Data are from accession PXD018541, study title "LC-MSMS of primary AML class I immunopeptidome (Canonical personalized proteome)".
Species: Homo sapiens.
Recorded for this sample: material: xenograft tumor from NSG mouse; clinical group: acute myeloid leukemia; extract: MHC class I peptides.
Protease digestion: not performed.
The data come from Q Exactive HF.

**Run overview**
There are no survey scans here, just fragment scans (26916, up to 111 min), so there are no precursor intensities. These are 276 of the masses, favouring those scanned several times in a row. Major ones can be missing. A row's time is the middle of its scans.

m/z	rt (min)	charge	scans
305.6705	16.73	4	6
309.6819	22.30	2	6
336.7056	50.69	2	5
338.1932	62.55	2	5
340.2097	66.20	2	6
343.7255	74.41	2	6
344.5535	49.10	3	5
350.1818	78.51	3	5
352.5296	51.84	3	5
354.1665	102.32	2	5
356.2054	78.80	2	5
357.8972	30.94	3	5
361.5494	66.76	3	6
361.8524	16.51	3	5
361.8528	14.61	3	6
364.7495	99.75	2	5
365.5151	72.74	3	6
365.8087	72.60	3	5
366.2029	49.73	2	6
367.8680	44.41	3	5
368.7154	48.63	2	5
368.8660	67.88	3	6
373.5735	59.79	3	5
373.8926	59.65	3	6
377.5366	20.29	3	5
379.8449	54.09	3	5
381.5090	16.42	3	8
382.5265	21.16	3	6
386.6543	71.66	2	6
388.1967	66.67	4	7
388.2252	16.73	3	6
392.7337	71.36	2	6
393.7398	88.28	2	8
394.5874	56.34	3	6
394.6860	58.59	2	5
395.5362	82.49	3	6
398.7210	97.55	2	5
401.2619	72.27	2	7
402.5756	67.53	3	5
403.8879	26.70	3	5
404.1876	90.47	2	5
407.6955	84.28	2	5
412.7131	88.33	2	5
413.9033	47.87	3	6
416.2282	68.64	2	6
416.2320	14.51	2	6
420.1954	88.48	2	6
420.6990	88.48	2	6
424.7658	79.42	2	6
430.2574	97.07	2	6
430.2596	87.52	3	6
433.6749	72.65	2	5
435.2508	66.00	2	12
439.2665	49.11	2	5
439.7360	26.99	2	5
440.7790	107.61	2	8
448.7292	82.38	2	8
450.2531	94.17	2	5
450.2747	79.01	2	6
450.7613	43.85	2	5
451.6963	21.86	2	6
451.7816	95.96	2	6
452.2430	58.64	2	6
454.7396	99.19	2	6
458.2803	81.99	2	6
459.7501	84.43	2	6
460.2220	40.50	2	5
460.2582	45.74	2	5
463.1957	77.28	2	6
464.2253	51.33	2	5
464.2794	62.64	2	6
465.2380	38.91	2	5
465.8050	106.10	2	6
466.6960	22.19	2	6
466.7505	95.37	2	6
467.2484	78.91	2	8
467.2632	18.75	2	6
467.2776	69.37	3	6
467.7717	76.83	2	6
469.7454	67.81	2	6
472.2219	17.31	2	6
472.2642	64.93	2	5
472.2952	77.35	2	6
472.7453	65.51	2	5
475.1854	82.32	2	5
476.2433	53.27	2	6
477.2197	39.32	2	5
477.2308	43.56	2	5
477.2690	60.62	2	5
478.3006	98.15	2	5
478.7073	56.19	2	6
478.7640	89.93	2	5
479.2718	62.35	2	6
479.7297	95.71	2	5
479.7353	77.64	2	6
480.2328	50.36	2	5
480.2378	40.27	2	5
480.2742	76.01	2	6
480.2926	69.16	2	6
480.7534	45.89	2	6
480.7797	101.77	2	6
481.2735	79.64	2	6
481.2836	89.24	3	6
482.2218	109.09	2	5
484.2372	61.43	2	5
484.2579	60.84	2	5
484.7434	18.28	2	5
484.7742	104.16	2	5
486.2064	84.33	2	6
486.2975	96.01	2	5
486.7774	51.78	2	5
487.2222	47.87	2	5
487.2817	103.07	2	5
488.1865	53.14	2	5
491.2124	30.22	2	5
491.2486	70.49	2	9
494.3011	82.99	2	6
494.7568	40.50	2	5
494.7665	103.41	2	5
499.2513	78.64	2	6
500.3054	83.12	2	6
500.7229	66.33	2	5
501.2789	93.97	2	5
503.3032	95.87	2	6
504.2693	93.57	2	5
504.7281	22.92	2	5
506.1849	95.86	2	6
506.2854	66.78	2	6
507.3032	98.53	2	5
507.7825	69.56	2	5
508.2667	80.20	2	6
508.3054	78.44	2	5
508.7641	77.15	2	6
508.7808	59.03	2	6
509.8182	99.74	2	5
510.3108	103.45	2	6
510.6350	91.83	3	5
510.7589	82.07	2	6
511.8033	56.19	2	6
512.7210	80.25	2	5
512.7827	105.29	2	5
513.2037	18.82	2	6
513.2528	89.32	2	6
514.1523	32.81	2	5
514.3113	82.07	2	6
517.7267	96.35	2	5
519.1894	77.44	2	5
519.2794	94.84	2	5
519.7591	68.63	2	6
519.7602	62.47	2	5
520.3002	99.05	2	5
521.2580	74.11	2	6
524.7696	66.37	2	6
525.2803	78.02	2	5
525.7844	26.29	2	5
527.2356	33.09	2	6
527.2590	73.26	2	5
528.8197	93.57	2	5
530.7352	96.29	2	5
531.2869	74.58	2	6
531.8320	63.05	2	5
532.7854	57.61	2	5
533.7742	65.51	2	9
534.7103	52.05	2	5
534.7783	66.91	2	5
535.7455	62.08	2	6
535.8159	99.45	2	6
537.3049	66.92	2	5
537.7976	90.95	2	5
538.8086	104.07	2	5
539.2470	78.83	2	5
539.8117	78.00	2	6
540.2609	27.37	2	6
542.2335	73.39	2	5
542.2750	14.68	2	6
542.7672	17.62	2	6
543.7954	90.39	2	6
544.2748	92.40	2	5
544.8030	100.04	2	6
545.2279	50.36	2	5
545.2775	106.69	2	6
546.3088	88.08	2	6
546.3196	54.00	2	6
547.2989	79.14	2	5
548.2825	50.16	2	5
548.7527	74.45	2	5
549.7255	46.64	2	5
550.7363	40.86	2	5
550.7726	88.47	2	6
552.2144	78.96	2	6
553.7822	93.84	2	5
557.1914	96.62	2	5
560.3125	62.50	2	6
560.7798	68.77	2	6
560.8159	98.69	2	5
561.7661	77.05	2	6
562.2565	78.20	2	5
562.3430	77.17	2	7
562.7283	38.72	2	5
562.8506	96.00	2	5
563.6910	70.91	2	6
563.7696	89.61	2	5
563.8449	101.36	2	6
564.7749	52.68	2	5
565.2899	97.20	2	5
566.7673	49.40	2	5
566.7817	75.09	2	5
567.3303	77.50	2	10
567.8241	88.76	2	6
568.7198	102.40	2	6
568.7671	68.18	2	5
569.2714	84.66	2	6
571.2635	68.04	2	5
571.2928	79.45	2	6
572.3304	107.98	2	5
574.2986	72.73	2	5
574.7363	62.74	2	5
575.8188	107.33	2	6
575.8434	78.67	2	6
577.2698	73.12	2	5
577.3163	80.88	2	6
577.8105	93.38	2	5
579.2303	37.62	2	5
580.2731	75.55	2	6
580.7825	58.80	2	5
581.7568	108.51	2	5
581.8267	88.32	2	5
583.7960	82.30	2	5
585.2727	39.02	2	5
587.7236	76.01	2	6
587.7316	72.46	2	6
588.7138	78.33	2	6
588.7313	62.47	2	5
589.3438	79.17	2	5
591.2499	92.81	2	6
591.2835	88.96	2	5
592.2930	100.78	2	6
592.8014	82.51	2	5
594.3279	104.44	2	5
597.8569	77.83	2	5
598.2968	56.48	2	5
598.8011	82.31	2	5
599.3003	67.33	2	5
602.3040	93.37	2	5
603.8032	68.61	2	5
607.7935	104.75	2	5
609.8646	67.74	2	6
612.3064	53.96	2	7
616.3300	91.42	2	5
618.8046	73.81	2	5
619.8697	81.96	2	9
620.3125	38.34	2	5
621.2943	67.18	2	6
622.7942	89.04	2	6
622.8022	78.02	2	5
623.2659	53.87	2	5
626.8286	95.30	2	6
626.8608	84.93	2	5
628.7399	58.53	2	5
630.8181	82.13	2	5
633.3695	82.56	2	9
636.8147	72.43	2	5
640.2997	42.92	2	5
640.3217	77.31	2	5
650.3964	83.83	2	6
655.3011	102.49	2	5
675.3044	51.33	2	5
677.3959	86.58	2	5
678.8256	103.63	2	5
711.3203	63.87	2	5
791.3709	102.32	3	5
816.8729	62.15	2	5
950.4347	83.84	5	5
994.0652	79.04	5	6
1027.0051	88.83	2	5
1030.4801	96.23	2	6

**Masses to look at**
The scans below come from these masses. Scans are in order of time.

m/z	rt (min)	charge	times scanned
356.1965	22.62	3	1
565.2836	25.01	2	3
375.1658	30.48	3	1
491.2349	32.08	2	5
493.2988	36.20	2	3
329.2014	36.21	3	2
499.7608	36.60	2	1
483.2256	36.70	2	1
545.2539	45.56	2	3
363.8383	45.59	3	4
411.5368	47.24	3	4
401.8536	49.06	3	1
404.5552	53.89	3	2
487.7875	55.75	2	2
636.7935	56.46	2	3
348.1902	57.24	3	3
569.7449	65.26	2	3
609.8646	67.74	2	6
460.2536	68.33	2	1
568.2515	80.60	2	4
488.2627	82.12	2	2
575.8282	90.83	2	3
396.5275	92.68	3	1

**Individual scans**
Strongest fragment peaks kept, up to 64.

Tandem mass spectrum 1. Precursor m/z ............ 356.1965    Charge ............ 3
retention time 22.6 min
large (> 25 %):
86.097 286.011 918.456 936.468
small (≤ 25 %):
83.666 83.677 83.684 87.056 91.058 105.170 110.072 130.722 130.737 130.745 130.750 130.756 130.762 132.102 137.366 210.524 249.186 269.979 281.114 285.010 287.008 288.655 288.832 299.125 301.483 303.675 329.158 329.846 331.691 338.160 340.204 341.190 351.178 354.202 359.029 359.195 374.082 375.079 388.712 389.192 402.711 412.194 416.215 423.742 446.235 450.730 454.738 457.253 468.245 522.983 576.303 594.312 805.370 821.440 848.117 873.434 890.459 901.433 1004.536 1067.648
Sequence: GRDKHINNL
Certainty: 0.99
Interpreted peaks: imm L/I at 86.097; b8-NH3 at 918.456; b8^2 at 468.245; b7 at 821.440; y1 at 132.102; b3 at 329.158; b5-H2O^2 at 288.655; b7-NH3^2 at 402.711; b5 at 594.312; b6^2 at 354.202; b4 at 457.253; b5-H2O at 576.303; imm H at 110.072; imm N at 87.056

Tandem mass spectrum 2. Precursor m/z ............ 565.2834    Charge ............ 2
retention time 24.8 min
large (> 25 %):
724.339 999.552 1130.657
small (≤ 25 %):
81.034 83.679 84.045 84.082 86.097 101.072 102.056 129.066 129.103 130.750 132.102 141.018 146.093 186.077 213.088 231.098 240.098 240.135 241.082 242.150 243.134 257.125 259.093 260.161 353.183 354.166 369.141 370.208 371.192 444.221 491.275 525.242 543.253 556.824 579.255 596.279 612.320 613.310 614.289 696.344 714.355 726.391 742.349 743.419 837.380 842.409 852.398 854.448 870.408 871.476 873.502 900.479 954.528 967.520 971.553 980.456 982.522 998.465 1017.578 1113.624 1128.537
Sequence: EEQRAQQQL
Certainty: 0.99
Interpreted peaks: b6-H2O at 724.339; b7 at 870.408; b6 at 742.349; b7-H2O at 852.398; b5-H2O at 596.279; imm E-H2O at 84.045; imm Q at 101.072; y2-H2O at 242.150; y2-NH3 at 243.134; b4-H2O at 525.242; imm L/I at 86.097; b8 at 998.465; a7 at 842.409; y7 at 871.476; b2-H2O at 241.082; b3-H2O at 369.141; y1 at 132.102; y7-NH3 at 854.448; y3-H2O at 370.208; y6 at 743.419; b8-H2O at 980.456; b5 at 614.289; y2 at 260.161; a2 at 231.098; y3-NH3 at 371.192; b4 at 543.253; a6 at 714.355; a1 at 102.056; y6-NH3 at 726.391; b2 at 259.093

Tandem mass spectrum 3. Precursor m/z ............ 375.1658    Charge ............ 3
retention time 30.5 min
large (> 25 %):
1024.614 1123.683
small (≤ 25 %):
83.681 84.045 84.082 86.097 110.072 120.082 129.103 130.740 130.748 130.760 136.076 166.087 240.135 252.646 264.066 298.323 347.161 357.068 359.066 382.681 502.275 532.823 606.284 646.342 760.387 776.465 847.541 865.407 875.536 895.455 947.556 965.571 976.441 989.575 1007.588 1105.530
Sequence: EETASHYRM
Certainty: 0.90
Interpreted peaks: imm Y at 136.076; imm E-H2O at 84.045; imm H at 110.072; y4 at 606.284; y8-H2O at 976.441; y7 at 865.407; y6^2 at 382.681; y5^2 at 347.161

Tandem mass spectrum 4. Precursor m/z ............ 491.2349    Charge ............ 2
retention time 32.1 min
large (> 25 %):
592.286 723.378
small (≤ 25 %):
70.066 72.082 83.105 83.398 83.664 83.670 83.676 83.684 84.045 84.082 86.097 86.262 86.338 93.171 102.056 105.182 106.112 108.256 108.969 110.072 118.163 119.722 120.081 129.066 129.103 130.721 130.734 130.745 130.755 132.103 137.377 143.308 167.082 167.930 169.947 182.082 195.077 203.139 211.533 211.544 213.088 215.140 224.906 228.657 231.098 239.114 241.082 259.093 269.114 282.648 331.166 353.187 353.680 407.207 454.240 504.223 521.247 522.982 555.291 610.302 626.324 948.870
Sequence: EEPATHNAL
Certainty: 0.99
Interpreted peaks: y7 at 723.378; internal PATHNA at 592.286; internal PATHN at 521.247; a2 at 231.098; b2-H2O at 241.082; imm P at 70.066; y7-NH3^2 at 353.680; imm L/I at 86.097; imm E-H2O at 84.045; b2 at 259.093; y5 at 555.291; y1 at 132.103; internal PATH at 407.207; y6 at 626.324; a1 at 102.056; y4 at 454.240; y2 at 203.139; y7-H2O^2 at 353.187; imm H at 110.072; internal TH at 239.114

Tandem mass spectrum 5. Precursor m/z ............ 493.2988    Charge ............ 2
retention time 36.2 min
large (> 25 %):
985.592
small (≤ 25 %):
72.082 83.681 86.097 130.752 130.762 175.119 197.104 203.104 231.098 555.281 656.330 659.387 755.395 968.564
Sequence: GRIGVITNR
Certainty: 0.90
Interpreted peaks: precursor at 985.592; y6 at 659.387; b2-NH3 at 197.104; imm V at 72.082; y1 at 175.119; imm L/I at 86.097

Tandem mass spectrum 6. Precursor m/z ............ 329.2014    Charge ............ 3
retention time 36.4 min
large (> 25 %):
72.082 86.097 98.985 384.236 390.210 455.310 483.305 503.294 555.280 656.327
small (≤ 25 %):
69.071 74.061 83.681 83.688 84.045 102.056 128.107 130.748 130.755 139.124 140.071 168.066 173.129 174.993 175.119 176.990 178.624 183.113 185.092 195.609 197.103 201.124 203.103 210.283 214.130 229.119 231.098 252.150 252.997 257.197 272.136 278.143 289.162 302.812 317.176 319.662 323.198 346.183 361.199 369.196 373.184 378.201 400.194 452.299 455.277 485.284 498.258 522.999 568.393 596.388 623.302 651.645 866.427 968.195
Sequence: GRIGVITNR
Certainty: 0.99
Interpreted peaks: y3 at 390.210; a5 at 455.310; b5 at 483.305; imm L/I at 86.097; b4 at 384.236; y4 at 503.294; imm V at 72.082; imm T at 74.061; a6 at 568.393; y2 at 289.162; y1 at 175.119; y2-NH3 at 272.136; y4-H2O at 485.284; b2-NH3 at 197.103; b2 at 214.130; b6 at 596.388; y3-NH3 at 373.184; precursor-H2O^3 at 323.198; y4^2 at 252.150; y3^2 at 195.609

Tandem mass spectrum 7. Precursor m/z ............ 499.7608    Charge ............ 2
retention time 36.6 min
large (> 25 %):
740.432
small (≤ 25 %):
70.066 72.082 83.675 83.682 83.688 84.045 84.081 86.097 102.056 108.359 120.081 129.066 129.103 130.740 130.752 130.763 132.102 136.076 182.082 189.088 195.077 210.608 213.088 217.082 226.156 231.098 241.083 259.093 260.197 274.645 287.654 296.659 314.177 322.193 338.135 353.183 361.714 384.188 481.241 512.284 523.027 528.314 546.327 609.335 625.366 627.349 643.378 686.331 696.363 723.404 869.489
Sequence: EEPPGTQKL
Certainty: 0.99
Interpreted peaks: y7 at 740.432; y6 at 643.378; imm P at 70.066; a2 at 231.098; imm L/I at 86.097; internal PPGTQK at 609.335; imm K-NH3 at 84.081; b2-H2O at 241.083; y7-NH3 at 723.404; b2 at 259.093; y6^2 at 322.193; internal PPGTQ at 481.241; imm E-H2O at 84.045; y5 at 546.327; y7-H2O^2 at 361.714; a1 at 102.056; y2 at 260.197; y1 at 132.102; b3-H2O at 338.135; y6-H2O at 625.366; internal PPGT at 353.183; internal PGTQ at 384.188; internal PGTQK at 512.284; y5-H2O at 528.314

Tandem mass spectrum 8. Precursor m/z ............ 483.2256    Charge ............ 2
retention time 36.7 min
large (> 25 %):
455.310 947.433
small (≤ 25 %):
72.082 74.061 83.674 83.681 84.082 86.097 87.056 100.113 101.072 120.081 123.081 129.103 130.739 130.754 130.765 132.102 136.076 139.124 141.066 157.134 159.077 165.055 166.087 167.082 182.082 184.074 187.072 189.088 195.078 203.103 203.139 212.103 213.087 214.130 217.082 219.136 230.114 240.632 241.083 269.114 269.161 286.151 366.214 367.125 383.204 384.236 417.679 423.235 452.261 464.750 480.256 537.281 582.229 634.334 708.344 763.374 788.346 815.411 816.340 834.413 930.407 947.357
Sequence: QEGNNGPHL
Certainty: 0.99
Interpreted peaks: imm L/I at 86.097; y1 at 132.102; b8-H2O at 816.340; y7 at 708.344; b2-NH3 at 241.083; y4 at 423.235; y5 at 537.281; a1 at 101.072; y3 at 366.214; b6-H2O at 582.229; y2 at 269.161; a2 at 230.114; b8^2 at 417.679; imm N at 87.056

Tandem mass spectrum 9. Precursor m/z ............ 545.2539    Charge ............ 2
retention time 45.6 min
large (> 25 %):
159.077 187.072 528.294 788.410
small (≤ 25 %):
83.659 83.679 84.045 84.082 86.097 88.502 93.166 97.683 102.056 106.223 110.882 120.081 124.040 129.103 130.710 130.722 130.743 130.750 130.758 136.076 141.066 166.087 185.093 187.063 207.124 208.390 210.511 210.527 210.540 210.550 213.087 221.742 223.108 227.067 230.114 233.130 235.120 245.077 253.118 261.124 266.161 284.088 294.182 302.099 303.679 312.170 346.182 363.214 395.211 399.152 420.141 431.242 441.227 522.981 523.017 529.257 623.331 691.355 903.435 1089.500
Sequence: GEDPYPHKF
Certainty: 0.99
Interpreted peaks: y6 at 788.410; y4 at 528.294; b2 at 187.072; a2 at 159.077; y7 at 903.435; y2 at 294.182; precursor at 1089.500; internal PH at 235.120; internal PHK at 363.214; internal PY-CO at 233.130; y1 at 166.087; imm F at 120.081; internal PYPHK at 623.331; b3 at 302.099; y3 at 431.242; internal PY at 261.124; imm Y at 136.076; y5 at 691.355; internal HK at 266.161; internal DP at 213.087; internal ED at 245.077; b3-H2O at 284.088; internal DP-CO at 185.093; imm E at 102.056; y5^2 at 346.182; b4 at 399.152; imm E-H2O at 84.045; imm K-NH3 at 84.082; internal ED-H2O at 227.067; internal PH-CO at 207.124

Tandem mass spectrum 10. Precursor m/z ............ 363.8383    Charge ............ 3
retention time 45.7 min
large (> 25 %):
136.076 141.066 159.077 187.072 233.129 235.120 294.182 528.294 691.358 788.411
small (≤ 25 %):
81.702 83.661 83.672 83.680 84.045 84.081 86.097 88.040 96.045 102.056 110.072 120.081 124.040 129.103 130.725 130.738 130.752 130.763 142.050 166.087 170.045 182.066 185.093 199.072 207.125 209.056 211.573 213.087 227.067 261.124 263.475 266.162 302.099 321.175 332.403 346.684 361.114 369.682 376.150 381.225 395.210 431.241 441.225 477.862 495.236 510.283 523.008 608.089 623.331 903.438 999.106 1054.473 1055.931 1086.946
Same neutral mass as scan 9, at another charge and at about the same time. The peaks in common include scan 9's b3, y1, y2, y3, y4, y5, y6 and y7.
Sequence: GEDPYPHKF
Certainty: 0.99
Interpreted peaks: y4 at 528.294; y6 at 788.411; a2 at 159.077; internal PY-CO at 233.129; imm Y at 136.076; b2 at 187.072; y5 at 691.358; y2 at 294.182; internal PH at 235.120; y3 at 431.241; internal DP-CO at 185.093; internal DP at 213.087; imm E at 102.056; internal PY at 261.124; internal HK at 266.162; internal PYPHK at 623.331; y7 at 903.438; imm F at 120.081; imm E-H2O at 84.045; y4-H2O at 510.283; b3 at 302.099; y1 at 166.087; imm K-NH3 at 84.081; y6^3 at 263.475; internal DPY at 376.150; imm H at 110.072; internal PH-CO at 207.125; imm D at 88.040; internal PYPH at 495.236

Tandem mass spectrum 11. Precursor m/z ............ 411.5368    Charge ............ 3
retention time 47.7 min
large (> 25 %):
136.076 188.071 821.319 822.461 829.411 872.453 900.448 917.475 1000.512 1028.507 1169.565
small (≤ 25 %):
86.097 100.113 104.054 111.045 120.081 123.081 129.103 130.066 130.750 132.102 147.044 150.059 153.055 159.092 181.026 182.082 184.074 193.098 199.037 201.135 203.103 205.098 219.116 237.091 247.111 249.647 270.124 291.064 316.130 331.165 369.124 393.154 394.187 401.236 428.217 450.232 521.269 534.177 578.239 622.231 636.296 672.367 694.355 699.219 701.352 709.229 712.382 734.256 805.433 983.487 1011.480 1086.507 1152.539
Sequence: REQRMQAQW
Certainty: 0.85
Interpreted peaks: b8 at 1028.507; a7 at 872.453; a8 at 1000.512; b7 at 900.448; b6 at 829.411; imm W at 159.092; y1 at 205.098; b8-NH3 at 1011.480; y2-NH3 at 316.130; b5 at 701.352; imm M at 104.054

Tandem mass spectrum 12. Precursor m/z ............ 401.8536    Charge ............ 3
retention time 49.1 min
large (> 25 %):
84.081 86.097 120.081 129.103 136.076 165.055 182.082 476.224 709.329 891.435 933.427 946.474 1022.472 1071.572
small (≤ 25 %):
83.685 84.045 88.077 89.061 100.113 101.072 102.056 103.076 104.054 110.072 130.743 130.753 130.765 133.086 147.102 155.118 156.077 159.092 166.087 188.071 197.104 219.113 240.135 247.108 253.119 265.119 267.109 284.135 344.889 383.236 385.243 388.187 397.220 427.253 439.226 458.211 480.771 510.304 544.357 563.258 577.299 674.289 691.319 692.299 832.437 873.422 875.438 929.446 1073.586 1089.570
Sequence: GRFDSEKMAY
Certainty: 0.99
Interpreted peaks: imm Y at 136.076; y1 at 182.082; b8-H2O at 933.427; b4 at 476.224; b9 at 1022.472; imm F at 120.081; imm K-NH3 at 84.081; b6 at 692.299; imm E-H2O at 84.045; imm M at 104.054; imm E at 102.056; y2 at 253.119; b4-H2O at 458.211; b5 at 563.258; b2-NH3 at 197.104; b6-H2O at 674.289

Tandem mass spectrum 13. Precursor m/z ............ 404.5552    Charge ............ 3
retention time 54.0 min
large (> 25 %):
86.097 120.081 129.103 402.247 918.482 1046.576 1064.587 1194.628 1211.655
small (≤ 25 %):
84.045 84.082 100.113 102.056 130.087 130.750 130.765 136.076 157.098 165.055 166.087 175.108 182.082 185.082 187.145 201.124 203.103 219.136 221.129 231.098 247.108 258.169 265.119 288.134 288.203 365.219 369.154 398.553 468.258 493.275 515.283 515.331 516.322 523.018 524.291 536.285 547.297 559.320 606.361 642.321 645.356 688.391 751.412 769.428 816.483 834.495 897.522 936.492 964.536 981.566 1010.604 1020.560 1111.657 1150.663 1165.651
Sequence: TEFRRIDKF
Certainty: 0.95
Interpreted peaks: precursor at 1211.655; imm F at 120.081; b7 at 918.482; b8 at 1046.576; imm L/I at 86.097; y7 at 981.566; y1 at 166.087; imm K-NH3 at 84.082; a2 at 203.103; imm E-H2O at 84.045; y7-NH3 at 964.536; y6-H2O at 816.483; precursor-H2O^3 at 398.553; y6 at 834.495; imm E at 102.056; y8-NH3^2 at 547.297; b2 at 231.098; b8-NH3^2 at 515.283

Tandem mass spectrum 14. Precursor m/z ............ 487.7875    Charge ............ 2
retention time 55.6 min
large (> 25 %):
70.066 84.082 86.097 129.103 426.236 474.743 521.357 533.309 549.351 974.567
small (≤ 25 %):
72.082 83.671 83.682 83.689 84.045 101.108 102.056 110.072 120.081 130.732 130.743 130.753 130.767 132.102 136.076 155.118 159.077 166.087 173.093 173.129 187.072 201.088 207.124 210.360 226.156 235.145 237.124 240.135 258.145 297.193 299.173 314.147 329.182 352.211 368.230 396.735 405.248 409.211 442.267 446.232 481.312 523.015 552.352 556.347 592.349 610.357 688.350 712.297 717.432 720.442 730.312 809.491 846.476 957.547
Sequence: KEALPKAAF
Certainty: 0.98
Interpreted peaks: precursor at 974.567; imm K-NH3 at 84.082; y5 at 533.309; imm L/I at 86.097; imm P at 70.066; y1 at 166.087; b4 at 442.267; internal PKAA at 368.230; b7-H2O at 720.442; b2-H2O at 240.135; imm F at 120.081; y2 at 237.124; b8^2 at 405.248; b2 at 258.145; y7 at 717.432; b3 at 329.182; internal PKA at 297.193; y8 at 846.476; imm E at 102.056; b8-NH3^2 at 396.735; a1 at 101.108; imm E-H2O at 84.045; b8 at 809.491

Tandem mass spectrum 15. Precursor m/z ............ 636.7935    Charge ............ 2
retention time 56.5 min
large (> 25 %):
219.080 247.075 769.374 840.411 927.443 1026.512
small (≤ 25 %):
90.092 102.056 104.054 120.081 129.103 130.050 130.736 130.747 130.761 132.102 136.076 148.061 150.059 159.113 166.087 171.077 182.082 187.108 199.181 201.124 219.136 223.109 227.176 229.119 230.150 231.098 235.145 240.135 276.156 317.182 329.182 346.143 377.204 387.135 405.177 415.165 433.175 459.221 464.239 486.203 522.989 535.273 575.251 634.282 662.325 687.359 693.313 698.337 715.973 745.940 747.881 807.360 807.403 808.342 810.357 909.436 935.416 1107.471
Sequence: DMVSAAYASTKE
Certainty: 0.99
Interpreted peaks: y9 at 927.443; b2 at 247.075; a2 at 219.080; y10 at 1026.512; y7 at 769.374; y8 at 840.411; y6 at 698.337; b3 at 346.143; y5 at 535.273; y4 at 464.239; imm Y at 136.076; y2 at 276.156; imm M at 104.054; internal TK at 230.150; y9-H2O at 909.436; internal VS at 187.108; y3 at 377.204; b4-H2O at 415.165; b5-H2O at 486.203; internal STK at 317.182; y1 at 148.061; b4 at 433.175; b6 at 575.251; internal VS-CO at 159.113; imm E at 102.056; y1-H2O at 130.050; internal VSAA at 329.182

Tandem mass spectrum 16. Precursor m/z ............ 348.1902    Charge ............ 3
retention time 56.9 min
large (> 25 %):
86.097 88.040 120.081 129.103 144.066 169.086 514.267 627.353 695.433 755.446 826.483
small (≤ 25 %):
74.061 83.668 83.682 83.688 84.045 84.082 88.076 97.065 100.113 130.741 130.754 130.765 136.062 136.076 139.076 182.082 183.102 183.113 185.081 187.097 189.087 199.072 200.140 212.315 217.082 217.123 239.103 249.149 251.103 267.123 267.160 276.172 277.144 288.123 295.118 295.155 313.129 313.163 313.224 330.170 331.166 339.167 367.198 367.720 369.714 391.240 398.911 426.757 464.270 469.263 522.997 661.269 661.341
Sequence: DTAKIFKGY
Certainty: 0.99
Interpreted peaks: y7 at 826.483; y5 at 627.353; y4 at 514.267; imm L/I at 86.097; y6 at 755.446; imm F at 120.081; a1 at 88.040; a2 at 189.087; y3 at 367.198; imm Y at 136.076; imm K-NH3 at 84.082; y6-NH3^2 at 369.714; imm T at 74.061; y8^2 at 464.270; y1 at 182.082; b2 at 217.082; y2 at 239.103; b6-NH3^2 at 330.170; b3 at 288.123; b2-H2O at 199.072; internal AKI at 313.224

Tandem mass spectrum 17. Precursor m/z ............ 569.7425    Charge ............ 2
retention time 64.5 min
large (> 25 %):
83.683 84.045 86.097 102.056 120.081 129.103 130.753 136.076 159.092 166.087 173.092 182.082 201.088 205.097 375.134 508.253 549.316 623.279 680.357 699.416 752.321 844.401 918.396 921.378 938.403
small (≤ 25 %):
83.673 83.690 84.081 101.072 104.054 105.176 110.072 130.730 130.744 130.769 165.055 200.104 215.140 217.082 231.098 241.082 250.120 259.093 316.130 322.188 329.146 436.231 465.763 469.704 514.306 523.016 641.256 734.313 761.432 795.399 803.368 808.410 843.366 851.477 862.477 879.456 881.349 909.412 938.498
Sequence: AEWEDGERF
Certainty: 0.99
Interpreted peaks: y7 at 938.403; imm W at 159.092; y6 at 752.321; y5 at 623.279; a2 at 173.092; y7-NH3 at 921.378; imm F at 120.081; y4 at 508.253; y1 at 166.087; imm E-H2O at 84.045; imm E at 102.056; b2 at 201.088; y6-H2O at 734.313; y7^2 at 469.704; y2 at 322.188
Likely interfering peptide: EEAQMINRF, 2+, precursor 569.27. Ions: b2 at 259.093; y3 at 436.231; y4 at 549.316; y5 at 680.357; y6 at 808.410; y7 at 879.456

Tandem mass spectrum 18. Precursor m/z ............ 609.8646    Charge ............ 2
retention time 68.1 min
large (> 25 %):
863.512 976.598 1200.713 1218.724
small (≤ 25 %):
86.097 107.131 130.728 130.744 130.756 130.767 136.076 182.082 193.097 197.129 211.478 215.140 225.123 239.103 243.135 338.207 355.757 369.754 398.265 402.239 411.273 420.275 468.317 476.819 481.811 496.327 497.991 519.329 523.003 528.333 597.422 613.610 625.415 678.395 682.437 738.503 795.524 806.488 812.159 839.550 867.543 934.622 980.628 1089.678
Sequence: EIIGKRGIIGY
Certainty: 0.99
Interpreted peaks: precursor at 1218.724; y9 at 976.598; y8 at 863.512; a2 at 215.140; b2 at 243.135; imm L/I at 86.097; y10 at 1089.678; b8 at 867.543; y2 at 239.103; a8 at 839.550; y1 at 182.082; imm Y at 136.076; y7 at 806.488; b9-H2O^2 at 481.811; b10^2 at 519.329; b9 at 980.628; y6 at 678.395; b2-H2O at 225.123; b3-H2O at 338.207

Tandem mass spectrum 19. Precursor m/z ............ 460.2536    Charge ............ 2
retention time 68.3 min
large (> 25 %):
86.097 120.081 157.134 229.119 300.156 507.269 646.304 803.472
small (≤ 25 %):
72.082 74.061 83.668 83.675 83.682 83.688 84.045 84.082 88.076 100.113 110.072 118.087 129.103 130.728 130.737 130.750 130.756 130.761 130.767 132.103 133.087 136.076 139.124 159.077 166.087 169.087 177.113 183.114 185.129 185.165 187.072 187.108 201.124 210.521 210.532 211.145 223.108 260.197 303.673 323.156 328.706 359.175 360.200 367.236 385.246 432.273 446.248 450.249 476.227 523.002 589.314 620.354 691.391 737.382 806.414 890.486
Sequence: IDAIGGARF
Certainty: 0.99
Interpreted peaks: imm L/I at 86.097; y5 at 507.269; b3 at 300.156; b2 at 229.119; internal AI-CO at 157.134; imm F at 120.081; y7 at 691.391; y6 at 620.354; y1 at 166.087; a2 at 201.124; y8 at 806.414; internal DA-CO at 159.077; internal DA at 187.072; internal AI at 185.129; y4 at 450.249

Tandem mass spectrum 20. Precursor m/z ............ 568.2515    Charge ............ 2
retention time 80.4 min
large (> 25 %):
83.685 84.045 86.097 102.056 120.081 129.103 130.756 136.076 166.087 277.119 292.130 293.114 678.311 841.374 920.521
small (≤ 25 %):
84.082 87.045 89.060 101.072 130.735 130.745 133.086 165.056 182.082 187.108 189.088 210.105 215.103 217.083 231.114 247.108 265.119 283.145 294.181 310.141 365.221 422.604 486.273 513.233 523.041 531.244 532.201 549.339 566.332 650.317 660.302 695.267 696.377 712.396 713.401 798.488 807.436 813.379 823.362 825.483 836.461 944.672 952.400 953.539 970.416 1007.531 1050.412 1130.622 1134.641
Sequence: KEDGTFYEF
Certainty: 0.99
Interpreted peaks: y1 at 166.087; imm F at 120.081; imm Y at 136.076; b6 at 678.311; y2-H2O at 277.119; b7 at 841.374; internal YE at 293.114; imm E-H2O at 84.045; imm E at 102.056; imm K-NH3 at 84.082; b8 at 970.416; b6-H2O at 660.302; b7-H2O at 823.362; b5-H2O at 513.233; b5 at 531.244; internal YE-CO at 265.119; b8-H2O at 952.400; a6 at 650.317; a7 at 813.379
Likely interfering peptide: DVIERVIQY, 2+, precursor 567.81. Ions: y1 at 182.082; b2 at 215.103; y2 at 310.141; b6 at 712.396; y6 at 807.436; b7 at 825.483; y7 at 920.521; b8 at 953.539

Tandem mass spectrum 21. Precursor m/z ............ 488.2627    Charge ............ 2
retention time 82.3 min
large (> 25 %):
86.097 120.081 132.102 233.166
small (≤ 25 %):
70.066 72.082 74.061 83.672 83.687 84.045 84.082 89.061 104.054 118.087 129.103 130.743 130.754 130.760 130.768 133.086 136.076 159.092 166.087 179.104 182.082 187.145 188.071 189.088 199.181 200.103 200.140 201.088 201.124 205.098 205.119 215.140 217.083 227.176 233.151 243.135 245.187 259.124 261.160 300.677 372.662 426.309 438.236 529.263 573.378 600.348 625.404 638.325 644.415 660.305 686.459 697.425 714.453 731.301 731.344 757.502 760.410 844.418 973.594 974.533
Sequence: KEAEAMALL
Certainty: 0.98
Interpreted peaks: imm L/I at 86.097; y1 at 132.102; b7 at 731.344; imm E-H2O at 84.045; imm K-NH3 at 84.082; y2-H2O at 227.176; b6 at 660.305; y2 at 245.187; b5 at 529.263; imm M at 104.054
Likely interfering peptide: FLAKLIAQA, 2+, precursor 487.81. Ions: b2 at 261.160; b5 at 573.378; b6 at 686.459; y7 at 714.453; b7 at 757.502

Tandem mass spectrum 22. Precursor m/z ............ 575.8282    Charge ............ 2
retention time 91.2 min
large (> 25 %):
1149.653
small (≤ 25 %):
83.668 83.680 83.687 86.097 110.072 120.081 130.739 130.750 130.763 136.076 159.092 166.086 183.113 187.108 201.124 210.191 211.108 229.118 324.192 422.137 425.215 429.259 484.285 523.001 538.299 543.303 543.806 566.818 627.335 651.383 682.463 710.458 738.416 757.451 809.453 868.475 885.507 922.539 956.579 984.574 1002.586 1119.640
Sequence: EVIASIISRY
Certainty: 0.99
Interpreted peaks: y6 at 738.416; y7 at 809.453; imm L/I at 86.097; y8 at 922.539; a2 at 201.124; y4 at 538.299; b2 at 229.118; y5 at 651.383; b3-H2O at 324.192; imm Y at 136.076; y3 at 425.215; precursor-H2O^2 at 566.818; b2-H2O at 211.108

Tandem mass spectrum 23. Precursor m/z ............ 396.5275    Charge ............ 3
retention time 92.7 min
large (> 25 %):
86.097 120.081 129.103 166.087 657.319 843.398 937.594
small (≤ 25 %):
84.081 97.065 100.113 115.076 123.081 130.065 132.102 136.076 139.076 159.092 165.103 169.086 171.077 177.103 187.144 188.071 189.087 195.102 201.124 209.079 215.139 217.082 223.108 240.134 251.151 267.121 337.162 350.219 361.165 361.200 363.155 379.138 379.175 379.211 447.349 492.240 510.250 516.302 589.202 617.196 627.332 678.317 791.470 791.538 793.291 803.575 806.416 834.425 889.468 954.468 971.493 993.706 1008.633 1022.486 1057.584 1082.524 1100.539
Sequence: SEKWFRMGF
Certainty: 0.99
Interpreted peaks: imm F at 120.081; y6 at 843.398; y5 at 657.319; y1 at 166.087; y4 at 510.250; y7 at 971.493; b6 at 834.425; a2 at 189.087; imm K-NH3 at 84.081; y8-H2O at 1082.524; imm W at 159.092; b2 at 217.082; y4-H2O at 492.240; b8 at 1022.486; y2 at 223.108; y7-NH3 at 954.468; y8 at 1100.539

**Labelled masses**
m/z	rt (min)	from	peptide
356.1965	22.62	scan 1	GRDKHINNL
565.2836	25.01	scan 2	EEQRAQQQL
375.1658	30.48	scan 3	EETASHYRM
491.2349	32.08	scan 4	EEPATHNAL
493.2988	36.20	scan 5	GRIGVITNR
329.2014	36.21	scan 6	GRIGVITNR
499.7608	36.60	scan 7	EEPPGTQKL
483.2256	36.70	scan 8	QEGNNGPHL
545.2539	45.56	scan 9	GEDPYPHKF
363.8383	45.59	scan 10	GEDPYPHKF
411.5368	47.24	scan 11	REQRMQAQW
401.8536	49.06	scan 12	GRFDSEKMAY
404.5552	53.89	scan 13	TEFRRIDKF
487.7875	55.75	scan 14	KEALPKAAF
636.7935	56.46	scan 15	DMVSAAYASTKE
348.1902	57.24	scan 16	DTAKIFKGY
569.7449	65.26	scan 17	AEWEDGERF
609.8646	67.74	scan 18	EIIGKRGIIGY
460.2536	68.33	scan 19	IDAIGGARF
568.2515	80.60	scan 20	KEDGTFYEF
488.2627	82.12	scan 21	KEAEAMALL
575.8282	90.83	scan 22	EVIASIISRY
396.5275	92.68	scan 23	SEKWFRMGF